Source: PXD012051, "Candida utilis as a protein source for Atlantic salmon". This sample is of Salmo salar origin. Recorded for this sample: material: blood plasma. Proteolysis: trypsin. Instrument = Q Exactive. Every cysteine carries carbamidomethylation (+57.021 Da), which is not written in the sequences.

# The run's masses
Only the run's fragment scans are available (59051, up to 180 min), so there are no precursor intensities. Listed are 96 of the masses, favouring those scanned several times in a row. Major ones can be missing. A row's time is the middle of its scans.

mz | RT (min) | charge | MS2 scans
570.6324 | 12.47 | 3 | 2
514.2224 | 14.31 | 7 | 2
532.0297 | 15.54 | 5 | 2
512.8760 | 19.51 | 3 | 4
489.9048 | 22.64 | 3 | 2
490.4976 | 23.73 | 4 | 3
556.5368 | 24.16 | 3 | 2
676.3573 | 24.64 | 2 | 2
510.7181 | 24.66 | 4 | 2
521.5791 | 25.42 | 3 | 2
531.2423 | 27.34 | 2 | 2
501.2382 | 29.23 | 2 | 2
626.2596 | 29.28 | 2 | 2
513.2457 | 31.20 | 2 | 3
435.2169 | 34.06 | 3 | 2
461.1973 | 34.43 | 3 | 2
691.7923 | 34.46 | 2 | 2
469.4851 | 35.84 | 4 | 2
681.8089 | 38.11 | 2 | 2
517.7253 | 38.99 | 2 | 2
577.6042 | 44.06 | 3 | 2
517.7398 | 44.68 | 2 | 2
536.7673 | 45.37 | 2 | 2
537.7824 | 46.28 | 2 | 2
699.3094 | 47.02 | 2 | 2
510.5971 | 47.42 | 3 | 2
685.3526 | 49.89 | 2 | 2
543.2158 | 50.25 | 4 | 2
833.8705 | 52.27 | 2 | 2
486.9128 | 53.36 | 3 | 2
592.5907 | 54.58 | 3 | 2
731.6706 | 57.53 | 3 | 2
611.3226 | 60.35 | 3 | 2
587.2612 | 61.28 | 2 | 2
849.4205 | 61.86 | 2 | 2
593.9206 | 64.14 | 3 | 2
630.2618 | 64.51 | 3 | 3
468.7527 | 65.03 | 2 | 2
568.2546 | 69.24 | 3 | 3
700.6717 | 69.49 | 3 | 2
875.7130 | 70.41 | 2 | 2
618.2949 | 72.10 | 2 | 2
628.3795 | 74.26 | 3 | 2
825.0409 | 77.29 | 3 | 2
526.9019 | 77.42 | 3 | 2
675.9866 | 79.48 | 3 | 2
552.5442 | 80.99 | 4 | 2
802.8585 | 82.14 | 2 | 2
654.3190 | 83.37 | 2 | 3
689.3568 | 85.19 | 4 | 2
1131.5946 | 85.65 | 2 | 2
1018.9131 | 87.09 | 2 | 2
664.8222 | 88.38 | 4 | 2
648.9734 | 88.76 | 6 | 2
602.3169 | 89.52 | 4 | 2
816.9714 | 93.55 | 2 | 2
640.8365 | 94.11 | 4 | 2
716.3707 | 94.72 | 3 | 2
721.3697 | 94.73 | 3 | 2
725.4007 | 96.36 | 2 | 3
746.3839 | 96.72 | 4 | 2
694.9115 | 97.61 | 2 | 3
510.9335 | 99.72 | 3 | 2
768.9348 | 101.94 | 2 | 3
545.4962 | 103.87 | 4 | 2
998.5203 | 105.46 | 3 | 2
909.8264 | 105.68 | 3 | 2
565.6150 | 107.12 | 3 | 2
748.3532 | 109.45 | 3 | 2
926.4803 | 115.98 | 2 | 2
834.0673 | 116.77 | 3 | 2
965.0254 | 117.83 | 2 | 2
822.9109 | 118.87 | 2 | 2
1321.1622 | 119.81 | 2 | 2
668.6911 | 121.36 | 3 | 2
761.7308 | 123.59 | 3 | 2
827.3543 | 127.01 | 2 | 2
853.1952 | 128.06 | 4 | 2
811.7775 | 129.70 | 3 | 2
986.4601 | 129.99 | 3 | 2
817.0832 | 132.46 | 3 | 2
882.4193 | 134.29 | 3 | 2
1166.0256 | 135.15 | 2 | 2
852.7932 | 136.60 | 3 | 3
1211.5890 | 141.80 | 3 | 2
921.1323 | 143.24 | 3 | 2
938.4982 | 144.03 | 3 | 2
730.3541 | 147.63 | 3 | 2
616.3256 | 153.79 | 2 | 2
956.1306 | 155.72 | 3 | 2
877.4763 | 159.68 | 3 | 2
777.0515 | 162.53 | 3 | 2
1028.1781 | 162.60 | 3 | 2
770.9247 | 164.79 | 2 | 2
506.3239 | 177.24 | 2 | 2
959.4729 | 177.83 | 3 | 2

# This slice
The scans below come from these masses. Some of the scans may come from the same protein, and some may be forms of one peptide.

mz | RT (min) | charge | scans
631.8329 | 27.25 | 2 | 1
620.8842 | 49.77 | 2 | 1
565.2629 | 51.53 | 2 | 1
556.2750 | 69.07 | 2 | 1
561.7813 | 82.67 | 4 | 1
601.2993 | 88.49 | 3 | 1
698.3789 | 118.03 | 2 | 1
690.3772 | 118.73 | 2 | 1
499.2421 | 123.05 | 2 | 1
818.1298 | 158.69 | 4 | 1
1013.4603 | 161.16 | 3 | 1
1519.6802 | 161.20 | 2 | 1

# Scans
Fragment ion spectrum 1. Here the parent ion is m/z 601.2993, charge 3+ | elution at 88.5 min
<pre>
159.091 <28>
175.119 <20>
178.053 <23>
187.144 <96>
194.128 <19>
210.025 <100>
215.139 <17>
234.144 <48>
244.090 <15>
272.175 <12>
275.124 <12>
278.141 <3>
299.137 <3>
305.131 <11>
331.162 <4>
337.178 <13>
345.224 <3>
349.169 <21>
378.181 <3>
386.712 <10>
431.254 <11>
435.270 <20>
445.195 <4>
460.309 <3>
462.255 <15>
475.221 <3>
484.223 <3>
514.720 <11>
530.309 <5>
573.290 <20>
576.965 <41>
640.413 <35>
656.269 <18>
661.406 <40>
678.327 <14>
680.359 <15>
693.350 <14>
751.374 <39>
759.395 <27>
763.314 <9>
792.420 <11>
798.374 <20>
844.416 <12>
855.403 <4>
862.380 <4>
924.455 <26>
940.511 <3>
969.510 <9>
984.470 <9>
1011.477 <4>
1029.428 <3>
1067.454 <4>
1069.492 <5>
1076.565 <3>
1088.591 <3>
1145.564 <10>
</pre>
Fragment ions: y2 at 234.14; y3 at 349.17; y4 at 462.26; y6 at 678.33; y9 at 1069.49; b2 at 215.14; b8 at 1011.48; y3-H2O at 331.16; a2 at 187.14; int. TDLN[Deamidated] at 445.20
Peptide call: TIDQFKDYITDLN[Deamidated]SK (0.98)

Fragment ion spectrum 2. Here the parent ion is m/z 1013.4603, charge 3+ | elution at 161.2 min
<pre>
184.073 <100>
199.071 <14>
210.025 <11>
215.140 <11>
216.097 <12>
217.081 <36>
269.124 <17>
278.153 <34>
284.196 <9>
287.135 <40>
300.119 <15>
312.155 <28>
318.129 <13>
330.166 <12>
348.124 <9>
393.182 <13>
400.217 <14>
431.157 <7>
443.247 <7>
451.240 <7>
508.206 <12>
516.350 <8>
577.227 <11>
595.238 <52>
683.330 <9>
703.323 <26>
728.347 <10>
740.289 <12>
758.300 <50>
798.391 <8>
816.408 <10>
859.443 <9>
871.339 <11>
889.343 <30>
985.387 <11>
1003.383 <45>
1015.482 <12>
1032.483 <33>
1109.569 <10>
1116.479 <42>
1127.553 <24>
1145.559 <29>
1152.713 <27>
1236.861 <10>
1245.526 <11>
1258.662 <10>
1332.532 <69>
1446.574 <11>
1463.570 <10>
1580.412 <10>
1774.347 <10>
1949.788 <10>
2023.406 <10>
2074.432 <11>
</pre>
Fragment ions: y2 at 278.15; y3 at 393.18; y4 at 508.21; y5 at 595.24; y6 at 758.30; y7 at 889.34; y8 at 1003.38; y9 at 1116.48; y10 at 1245.53; y11 at 1332.53; y12 at 1463.57; b3 at 287.14; b4 at 400.22; b7 at 703.32; b8 at 816.41; b10 at 1032.48; b11 at 1145.56; b12 at 1258.66; y5-H2O at 577.23; y6-H2O at 740.29; y7-H2O at 871.34; y8-H2O at 985.39; y12-NH3 at 1446.57; b3-H2O at 269.12; b8-H2O at 798.39; b11-H2O at 1127.55; int. SE-H2O at 199.07; int. TL at 215.14; int. SQ at 216.10; int. SE at 217.08; int. TDT-H2O at 300.12; int. SEL-H2O at 312.16; int. TDT at 318.13; int. SEL at 330.17; int. DTM at 348.12; int. LDTL at 443.25
Peptide call: ASQLSSELDTLITDTMSELNMYSDDMK (0.99)

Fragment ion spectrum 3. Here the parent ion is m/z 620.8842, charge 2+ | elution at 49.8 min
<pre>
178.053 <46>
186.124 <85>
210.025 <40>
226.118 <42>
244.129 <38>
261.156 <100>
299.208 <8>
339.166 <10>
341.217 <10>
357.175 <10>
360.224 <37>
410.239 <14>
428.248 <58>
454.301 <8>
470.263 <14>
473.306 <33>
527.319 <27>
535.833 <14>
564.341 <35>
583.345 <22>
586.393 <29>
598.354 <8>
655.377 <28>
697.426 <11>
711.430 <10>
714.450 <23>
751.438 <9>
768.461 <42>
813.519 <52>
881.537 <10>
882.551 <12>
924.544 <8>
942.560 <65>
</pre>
Fragment ions: y2 at 261.16; y3 at 360.22; y4 at 473.31; y5 at 586.39; y6 at 714.45; y7 at 813.52; y8 at 942.56; y9²⁺ at 535.83; y10²⁺ at 564.34; b3 at 299.21; b4 at 428.25; b5 at 527.32; b6 at 655.38; b7 at 768.46; b8 at 881.54; y2-NH3 at 244.13; y6-NH3 at 697.43; y8-H2O at 924.54; b4-H2O at 410.24; b7-NH3 at 751.44; int. GK at 186.12; int. EVQ-H2O at 339.17; int. VQL at 341.22; int. EVQ at 357.18; int. VQLL at 454.30; int. EVQL at 470.26
Peptide call: LGKEVQLLVNK (0.99)

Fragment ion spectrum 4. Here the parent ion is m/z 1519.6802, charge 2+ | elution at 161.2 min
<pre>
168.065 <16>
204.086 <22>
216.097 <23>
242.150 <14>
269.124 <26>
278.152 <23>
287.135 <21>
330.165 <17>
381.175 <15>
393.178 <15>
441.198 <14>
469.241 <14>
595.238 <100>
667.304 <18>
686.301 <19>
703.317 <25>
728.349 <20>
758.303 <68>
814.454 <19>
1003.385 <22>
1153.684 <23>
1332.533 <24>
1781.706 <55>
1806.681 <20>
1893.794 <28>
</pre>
Same neutral mass as scan 2, at another charge and at about the same time. Recurring here: scan 2's b3, b7, y2, y3, y5, y6, y8 and y11.
Fragment ions: y2 at 278.15; y3 at 393.18; y5 at 595.24; y6 at 758.30; y8 at 1003.39; y11 at 1332.53; y16 at 1893.79; b3 at 287.14; b7 at 703.32; b3-H2O at 269.12; b5-H2O at 469.24; b7-NH3 at 686.30; int. SQ at 216.10; int. QL at 242.15; int. SEL at 330.17
Peptide call: ASQLSSELDTLITDTMSELNMYSDDMK (0.90)

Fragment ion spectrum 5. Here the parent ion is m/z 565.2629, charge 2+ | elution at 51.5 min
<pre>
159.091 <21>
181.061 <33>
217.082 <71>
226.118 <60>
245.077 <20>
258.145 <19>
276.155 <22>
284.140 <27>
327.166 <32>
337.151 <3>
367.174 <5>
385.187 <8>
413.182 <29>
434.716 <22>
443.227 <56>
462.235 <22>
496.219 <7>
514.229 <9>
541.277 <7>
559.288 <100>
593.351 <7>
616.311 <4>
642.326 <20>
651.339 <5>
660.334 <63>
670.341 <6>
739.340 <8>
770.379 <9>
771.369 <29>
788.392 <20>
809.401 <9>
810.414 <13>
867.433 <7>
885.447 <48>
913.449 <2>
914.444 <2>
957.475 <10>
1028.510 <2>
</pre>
Fragment ions: y2 at 276.16; y3 at 462.24; y4 at 559.29; y5 at 660.33; y6 at 788.39; y7 at 885.45; y7²⁺ at 443.23; b2 at 245.08; y2-H2O at 258.15; y4-H2O at 541.28; y5-H2O at 642.33; y6-H2O at 770.38; y6-NH3 at 771.37; y7-H2O at 867.43; y7-NH3²⁺ at 434.72; a2 at 217.08; int. PQ at 226.12; int. PW at 284.14; int. PQT at 327.17; int. TPW-H2O at 367.17; int. TPW at 385.19; int. PWE at 413.18; int. TPWE at 514.23; int. PQTPWE at 739.34; imm(W) at 159.09
Peptide call: DEPQTPWEK (0.99)

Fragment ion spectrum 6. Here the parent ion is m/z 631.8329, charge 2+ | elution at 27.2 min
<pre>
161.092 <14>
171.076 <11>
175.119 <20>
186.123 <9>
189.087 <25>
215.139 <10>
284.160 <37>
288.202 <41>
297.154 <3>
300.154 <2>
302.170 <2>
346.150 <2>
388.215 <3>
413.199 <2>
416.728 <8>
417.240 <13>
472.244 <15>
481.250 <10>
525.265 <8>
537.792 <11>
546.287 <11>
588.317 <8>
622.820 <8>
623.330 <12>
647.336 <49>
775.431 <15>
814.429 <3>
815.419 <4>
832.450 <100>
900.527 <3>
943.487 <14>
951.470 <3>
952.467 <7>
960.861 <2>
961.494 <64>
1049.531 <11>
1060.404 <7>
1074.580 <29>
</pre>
Fragment ions: y1 at 175.12; y2 at 288.20; y3 at 417.24; y4 at 546.29; y5 at 647.34; y6 at 775.43; y6²⁺ at 388.22; y7 at 832.45; y7²⁺ at 416.73; y8 at 961.49; y8²⁺ at 481.25; y9 at 1074.58; y9²⁺ at 537.79; y10²⁺ at 588.32; b2 at 189.09; b3 at 302.17; y7-NH3 at 815.42; y8-H2O at 943.49; y8-H2O²⁺ at 472.24; b2-H2O at 171.08; b3-H2O at 284.16; b4-H2O at 413.20; b6-NH3²⁺ at 300.15; a2 at 161.09; prec-H2O²⁺ at 622.82; int. GK at 186.12; int. TL at 215.14
Peptide call: STLEGKTEELR (0.99)

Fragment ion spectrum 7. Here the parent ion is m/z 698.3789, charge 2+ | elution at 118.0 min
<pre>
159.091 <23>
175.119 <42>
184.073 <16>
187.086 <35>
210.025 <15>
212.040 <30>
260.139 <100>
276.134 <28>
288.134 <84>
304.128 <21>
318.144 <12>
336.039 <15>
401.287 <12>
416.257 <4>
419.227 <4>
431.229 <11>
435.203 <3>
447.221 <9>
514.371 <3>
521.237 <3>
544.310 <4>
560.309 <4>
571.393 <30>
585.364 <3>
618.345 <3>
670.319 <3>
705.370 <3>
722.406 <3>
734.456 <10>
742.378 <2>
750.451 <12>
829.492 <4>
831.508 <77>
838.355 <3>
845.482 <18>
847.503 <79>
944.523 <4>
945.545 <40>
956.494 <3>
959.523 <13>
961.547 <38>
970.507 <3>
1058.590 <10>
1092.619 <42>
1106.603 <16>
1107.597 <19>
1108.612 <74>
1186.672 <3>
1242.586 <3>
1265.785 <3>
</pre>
Fragment ions: y1 at 175.12; y3 at 401.29; y4 at 514.37; y5 at 571.39; y6 at 734.46; y7 at 847.50; y8 at 961.55; y9 at 1108.61; b2 at 288.13; b3 at 435.20; y8-NH3 at 944.52; a2 at 260.14; int. P[Oxidation]YGL at 447.22; int. P[Oxidation]YGLI at 560.31; imm(W) at 159.09
Peptide call: TWFNP[Oxidation]YGLIIR (0.70)

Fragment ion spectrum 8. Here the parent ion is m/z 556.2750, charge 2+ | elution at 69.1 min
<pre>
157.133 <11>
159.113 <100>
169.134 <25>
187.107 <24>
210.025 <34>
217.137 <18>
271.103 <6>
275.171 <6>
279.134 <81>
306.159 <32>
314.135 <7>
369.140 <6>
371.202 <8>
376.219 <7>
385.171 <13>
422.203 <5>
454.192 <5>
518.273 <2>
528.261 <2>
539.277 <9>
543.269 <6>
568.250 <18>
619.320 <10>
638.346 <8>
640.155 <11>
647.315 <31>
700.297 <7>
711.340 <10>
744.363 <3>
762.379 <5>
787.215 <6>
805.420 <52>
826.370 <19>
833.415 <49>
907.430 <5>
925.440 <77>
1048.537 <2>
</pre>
Fragment ions: y2 at 279.13; y5 at 711.34; y6 at 826.37; y7 at 925.44; b2 at 187.11; b7 at 833.42; y7-H2O at 907.43; a2 at 159.11; a7 at 805.42; int. VDR at 371.20; int. VDRF at 518.27
Peptide call: SVVDRFEPY (0.99)

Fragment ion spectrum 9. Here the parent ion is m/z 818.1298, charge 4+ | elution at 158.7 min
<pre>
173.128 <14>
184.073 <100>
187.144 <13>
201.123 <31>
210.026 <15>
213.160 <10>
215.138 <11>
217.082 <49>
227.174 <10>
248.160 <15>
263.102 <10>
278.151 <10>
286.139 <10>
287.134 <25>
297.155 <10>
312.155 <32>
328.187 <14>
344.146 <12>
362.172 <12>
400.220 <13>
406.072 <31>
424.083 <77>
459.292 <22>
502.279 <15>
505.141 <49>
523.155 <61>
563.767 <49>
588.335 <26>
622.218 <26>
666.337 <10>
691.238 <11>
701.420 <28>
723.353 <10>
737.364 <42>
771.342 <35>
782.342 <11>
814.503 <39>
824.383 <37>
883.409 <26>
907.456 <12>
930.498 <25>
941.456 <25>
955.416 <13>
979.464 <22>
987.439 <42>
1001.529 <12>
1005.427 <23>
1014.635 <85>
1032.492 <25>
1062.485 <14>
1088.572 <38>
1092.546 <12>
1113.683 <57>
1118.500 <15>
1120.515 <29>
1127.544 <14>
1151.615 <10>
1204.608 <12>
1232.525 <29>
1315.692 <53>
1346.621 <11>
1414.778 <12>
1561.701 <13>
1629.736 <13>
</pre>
Fragment ions: y2 at 248.16; y6 at 737.36; y7 at 824.38; y8 at 987.44; y9 at 1118.50; y10 at 1232.53; y13 at 1561.70; y17²⁺ at 1005.43; b3 at 287.13; b4 at 400.22; b10 at 1032.49; b11-H2O at 1127.54
Peptide call: ASQLSSELDTLITDTMSELNMYSDDMKTK with an M+2 precursor (0.90)

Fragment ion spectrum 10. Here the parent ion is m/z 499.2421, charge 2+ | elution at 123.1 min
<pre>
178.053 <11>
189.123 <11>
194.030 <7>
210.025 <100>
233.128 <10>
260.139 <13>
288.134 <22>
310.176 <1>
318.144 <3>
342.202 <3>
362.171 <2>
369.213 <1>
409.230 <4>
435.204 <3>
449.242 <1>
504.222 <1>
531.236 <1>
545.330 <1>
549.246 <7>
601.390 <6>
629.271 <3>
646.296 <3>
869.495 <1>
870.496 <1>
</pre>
Fragment ions: y2 at 189.12; y4 at 449.24; b2 at 288.13; b3 at 435.20; b4 at 549.25; b5 at 646.30; b4-H2O at 531.24; b5-NH3 at 629.27; a2 at 260.14; int. PYG at 318.14
Peptide call: TWFNPYGL (0.99)

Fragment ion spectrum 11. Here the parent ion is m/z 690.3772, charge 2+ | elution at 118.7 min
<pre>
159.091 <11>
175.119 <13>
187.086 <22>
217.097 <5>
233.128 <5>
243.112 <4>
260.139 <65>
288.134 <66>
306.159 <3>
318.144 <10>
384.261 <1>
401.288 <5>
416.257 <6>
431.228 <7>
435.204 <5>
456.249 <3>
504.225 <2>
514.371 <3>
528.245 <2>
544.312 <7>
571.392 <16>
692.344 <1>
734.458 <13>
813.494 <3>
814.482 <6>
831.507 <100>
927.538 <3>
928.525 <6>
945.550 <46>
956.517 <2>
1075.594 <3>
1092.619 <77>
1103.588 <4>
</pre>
Against scan 10, the neutral mass is about 382.27 Da heavier. Shared peaks include scan 10's b2 and b3. Shifted by that mass: that scan's y2 to 571.39 (y5 here), y4 to 831.51 (y7 here).
Fragment ions: y1 at 175.12; y3 at 401.29; y4 at 514.37; y5 at 571.39; y6 at 734.46; y7 at 831.51; y7²⁺ at 416.26; y8 at 945.55; y9 at 1092.62; b2 at 288.13; b3 at 435.20; y3-NH3 at 384.26; y7-NH3 at 814.48; y8-NH3 at 928.53; y9-NH3 at 1075.59; a2 at 260.14; int. PYG at 318.14; int. PYGL at 431.23; int. PYGLI at 544.31; imm(W) at 159.09
Peptide call: TWFNPYGLIIR (0.99)

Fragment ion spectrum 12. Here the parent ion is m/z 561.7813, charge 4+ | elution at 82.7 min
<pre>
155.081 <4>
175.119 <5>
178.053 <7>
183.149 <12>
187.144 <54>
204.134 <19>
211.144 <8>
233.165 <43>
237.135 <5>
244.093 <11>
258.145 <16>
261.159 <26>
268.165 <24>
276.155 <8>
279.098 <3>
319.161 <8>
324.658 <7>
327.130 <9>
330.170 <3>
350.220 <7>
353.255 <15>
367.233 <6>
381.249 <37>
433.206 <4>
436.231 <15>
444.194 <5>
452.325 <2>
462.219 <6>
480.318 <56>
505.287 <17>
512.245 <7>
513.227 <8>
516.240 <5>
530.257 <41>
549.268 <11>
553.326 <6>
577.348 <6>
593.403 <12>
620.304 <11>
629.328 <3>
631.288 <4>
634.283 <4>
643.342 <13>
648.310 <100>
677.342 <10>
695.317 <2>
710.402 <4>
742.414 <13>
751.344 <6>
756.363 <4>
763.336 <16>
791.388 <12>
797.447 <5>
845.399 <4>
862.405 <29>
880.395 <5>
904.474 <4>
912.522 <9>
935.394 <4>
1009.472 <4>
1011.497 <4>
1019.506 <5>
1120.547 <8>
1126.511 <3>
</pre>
Relative to scan 1, this peptide measures about 442.22 Da heavier. Moved by the same mass: scan 1's y3 to 791.39 (y7 here), y4 to 904.47 (y8 here), y6 to 1120.55 (y10 here).
Fragment ions: y2 at 276.16; y4 at 462.22; y6 at 677.34; y7 at 791.39; y8 at 904.47; y9 at 1019.51; y10 at 1120.55; y13²⁺ at 756.36; b3 at 330.17; y2-H2O at 258.15; a2 at 187.14
Peptide call: TIDQFKDYITDLNSKADEK (0.99)

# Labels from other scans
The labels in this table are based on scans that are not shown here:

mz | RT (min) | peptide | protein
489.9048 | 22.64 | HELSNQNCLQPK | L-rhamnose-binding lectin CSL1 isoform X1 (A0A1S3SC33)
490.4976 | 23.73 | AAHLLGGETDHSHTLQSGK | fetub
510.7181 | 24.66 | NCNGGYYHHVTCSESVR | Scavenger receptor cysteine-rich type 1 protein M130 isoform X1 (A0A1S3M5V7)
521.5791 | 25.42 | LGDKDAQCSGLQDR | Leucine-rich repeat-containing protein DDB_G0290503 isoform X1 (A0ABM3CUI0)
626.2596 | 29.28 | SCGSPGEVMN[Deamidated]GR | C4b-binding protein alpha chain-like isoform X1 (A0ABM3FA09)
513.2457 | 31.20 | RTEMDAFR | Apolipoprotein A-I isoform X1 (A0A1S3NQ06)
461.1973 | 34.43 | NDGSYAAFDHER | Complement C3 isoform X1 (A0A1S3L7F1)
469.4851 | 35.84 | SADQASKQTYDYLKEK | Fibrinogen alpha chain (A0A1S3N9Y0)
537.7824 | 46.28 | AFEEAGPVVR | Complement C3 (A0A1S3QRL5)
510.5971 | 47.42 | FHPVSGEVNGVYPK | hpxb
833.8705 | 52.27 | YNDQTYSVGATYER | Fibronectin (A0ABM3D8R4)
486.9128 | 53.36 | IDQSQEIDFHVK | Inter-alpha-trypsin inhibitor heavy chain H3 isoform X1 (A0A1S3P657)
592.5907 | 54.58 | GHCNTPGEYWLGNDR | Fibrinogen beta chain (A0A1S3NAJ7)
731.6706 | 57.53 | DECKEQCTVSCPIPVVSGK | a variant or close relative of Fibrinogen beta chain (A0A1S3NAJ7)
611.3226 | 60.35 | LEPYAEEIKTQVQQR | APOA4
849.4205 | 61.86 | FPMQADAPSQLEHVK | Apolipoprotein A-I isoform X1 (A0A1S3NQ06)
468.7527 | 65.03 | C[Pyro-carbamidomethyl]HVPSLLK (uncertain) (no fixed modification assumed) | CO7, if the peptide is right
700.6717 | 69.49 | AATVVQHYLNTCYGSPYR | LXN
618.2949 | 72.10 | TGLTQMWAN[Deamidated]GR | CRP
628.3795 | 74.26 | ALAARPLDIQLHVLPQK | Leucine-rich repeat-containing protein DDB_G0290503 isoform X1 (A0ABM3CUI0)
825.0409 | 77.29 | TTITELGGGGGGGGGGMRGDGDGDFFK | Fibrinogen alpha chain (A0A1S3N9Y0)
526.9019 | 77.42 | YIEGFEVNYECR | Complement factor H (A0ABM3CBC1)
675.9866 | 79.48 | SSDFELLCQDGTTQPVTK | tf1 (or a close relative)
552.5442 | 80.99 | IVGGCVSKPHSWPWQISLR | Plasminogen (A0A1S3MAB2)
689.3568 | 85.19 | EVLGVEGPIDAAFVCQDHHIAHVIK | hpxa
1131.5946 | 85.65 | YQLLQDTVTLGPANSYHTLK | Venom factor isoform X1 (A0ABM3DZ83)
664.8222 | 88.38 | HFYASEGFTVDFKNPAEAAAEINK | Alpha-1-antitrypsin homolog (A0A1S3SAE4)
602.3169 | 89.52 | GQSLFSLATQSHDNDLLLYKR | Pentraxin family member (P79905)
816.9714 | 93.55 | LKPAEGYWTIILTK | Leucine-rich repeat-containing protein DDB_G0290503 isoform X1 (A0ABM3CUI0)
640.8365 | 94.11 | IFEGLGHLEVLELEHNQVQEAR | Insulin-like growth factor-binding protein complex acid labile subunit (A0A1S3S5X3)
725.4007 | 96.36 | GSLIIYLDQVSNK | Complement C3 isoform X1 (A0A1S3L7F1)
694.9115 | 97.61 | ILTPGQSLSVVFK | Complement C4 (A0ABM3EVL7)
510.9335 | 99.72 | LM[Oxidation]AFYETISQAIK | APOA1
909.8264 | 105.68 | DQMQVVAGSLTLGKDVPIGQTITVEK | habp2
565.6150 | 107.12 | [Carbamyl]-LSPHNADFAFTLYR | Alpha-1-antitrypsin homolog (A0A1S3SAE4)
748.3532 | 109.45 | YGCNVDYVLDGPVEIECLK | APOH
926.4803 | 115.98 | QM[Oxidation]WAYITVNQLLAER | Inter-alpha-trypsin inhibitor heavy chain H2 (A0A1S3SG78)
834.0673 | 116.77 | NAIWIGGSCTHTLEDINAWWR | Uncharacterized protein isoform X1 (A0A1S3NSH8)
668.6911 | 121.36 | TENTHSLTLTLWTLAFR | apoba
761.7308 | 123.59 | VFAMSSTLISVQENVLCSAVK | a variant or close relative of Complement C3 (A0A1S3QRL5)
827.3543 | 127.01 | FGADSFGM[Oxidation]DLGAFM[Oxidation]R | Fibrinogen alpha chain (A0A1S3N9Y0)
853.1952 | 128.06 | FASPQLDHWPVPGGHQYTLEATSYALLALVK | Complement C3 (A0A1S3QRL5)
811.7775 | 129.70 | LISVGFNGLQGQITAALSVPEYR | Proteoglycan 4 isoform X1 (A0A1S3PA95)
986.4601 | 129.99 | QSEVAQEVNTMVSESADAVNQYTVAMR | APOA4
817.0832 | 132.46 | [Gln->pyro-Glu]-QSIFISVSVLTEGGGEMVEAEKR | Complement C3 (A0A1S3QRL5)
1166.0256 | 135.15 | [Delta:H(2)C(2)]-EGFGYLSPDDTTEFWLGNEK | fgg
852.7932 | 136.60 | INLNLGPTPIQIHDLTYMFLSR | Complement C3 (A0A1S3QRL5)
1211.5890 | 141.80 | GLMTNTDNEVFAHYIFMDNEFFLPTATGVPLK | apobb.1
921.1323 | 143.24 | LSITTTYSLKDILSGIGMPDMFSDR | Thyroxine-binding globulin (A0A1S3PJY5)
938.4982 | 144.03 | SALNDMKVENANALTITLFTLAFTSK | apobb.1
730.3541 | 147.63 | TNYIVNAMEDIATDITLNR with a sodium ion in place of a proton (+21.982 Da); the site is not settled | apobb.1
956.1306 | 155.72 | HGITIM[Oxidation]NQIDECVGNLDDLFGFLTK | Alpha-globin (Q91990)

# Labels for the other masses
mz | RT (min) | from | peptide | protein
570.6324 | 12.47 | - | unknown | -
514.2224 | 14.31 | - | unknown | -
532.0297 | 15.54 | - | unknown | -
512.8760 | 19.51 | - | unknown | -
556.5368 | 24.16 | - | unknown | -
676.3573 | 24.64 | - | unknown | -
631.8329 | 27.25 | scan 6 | STLEGKTEELR | apoea
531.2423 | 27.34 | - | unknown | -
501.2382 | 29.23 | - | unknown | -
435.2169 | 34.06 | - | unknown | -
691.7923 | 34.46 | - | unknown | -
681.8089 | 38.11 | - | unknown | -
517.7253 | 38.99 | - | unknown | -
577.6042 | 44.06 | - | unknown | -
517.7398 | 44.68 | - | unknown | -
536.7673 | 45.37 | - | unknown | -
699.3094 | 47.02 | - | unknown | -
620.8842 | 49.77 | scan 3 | LGKEVQLLVNK | apoea
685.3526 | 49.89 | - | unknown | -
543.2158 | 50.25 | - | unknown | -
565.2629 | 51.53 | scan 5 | DEPQTPWEK | apoea
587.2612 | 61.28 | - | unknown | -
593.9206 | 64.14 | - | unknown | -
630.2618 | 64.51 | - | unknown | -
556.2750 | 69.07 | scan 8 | SVVDRFEPY | apoea
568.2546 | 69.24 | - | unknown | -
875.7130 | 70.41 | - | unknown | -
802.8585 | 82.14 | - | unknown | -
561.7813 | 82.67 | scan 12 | TIDQFKDYITDLNSKADEK | apoea
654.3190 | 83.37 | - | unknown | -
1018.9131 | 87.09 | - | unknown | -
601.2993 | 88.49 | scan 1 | TIDQFKDYITDLN[Deamidated]SK | apoea
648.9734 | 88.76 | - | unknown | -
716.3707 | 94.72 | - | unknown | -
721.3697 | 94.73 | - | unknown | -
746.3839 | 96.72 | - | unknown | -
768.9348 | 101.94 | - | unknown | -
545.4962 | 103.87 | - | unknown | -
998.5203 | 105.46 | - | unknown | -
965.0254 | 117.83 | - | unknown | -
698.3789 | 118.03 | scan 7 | TWFNP[Oxidation]YGLIIR (uncertain) | apoea, if the peptide is right
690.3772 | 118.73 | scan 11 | TWFNPYGLIIR | apoea
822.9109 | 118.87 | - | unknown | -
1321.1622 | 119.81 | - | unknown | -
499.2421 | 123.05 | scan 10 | TWFNPYGL | apoea
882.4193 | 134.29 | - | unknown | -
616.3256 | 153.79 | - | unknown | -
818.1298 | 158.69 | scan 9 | ASQLSSELDTLITDTMSELNMYSDDMKTK with an M+2 precursor | apoea
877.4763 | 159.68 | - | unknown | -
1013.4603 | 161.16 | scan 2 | ASQLSSELDTLITDTMSELNMYSDDMK | apoea
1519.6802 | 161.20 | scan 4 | ASQLSSELDTLITDTMSELNMYSDDMK | apoea
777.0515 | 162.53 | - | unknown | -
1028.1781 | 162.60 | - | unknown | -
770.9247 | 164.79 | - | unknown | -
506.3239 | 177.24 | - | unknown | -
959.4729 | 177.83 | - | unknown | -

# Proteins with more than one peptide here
- Scans 1, 2, 3, 4, 5, 6, 8, 9, 10, 11 and 12: 10 peptides of Apolipoprotein Ea (apoea, A0A1S3M355). These scans cover residues 25-52, 58-86, 98-108, 181-189 and 239-260 of its 270 residues. Scan 7 may belong here too.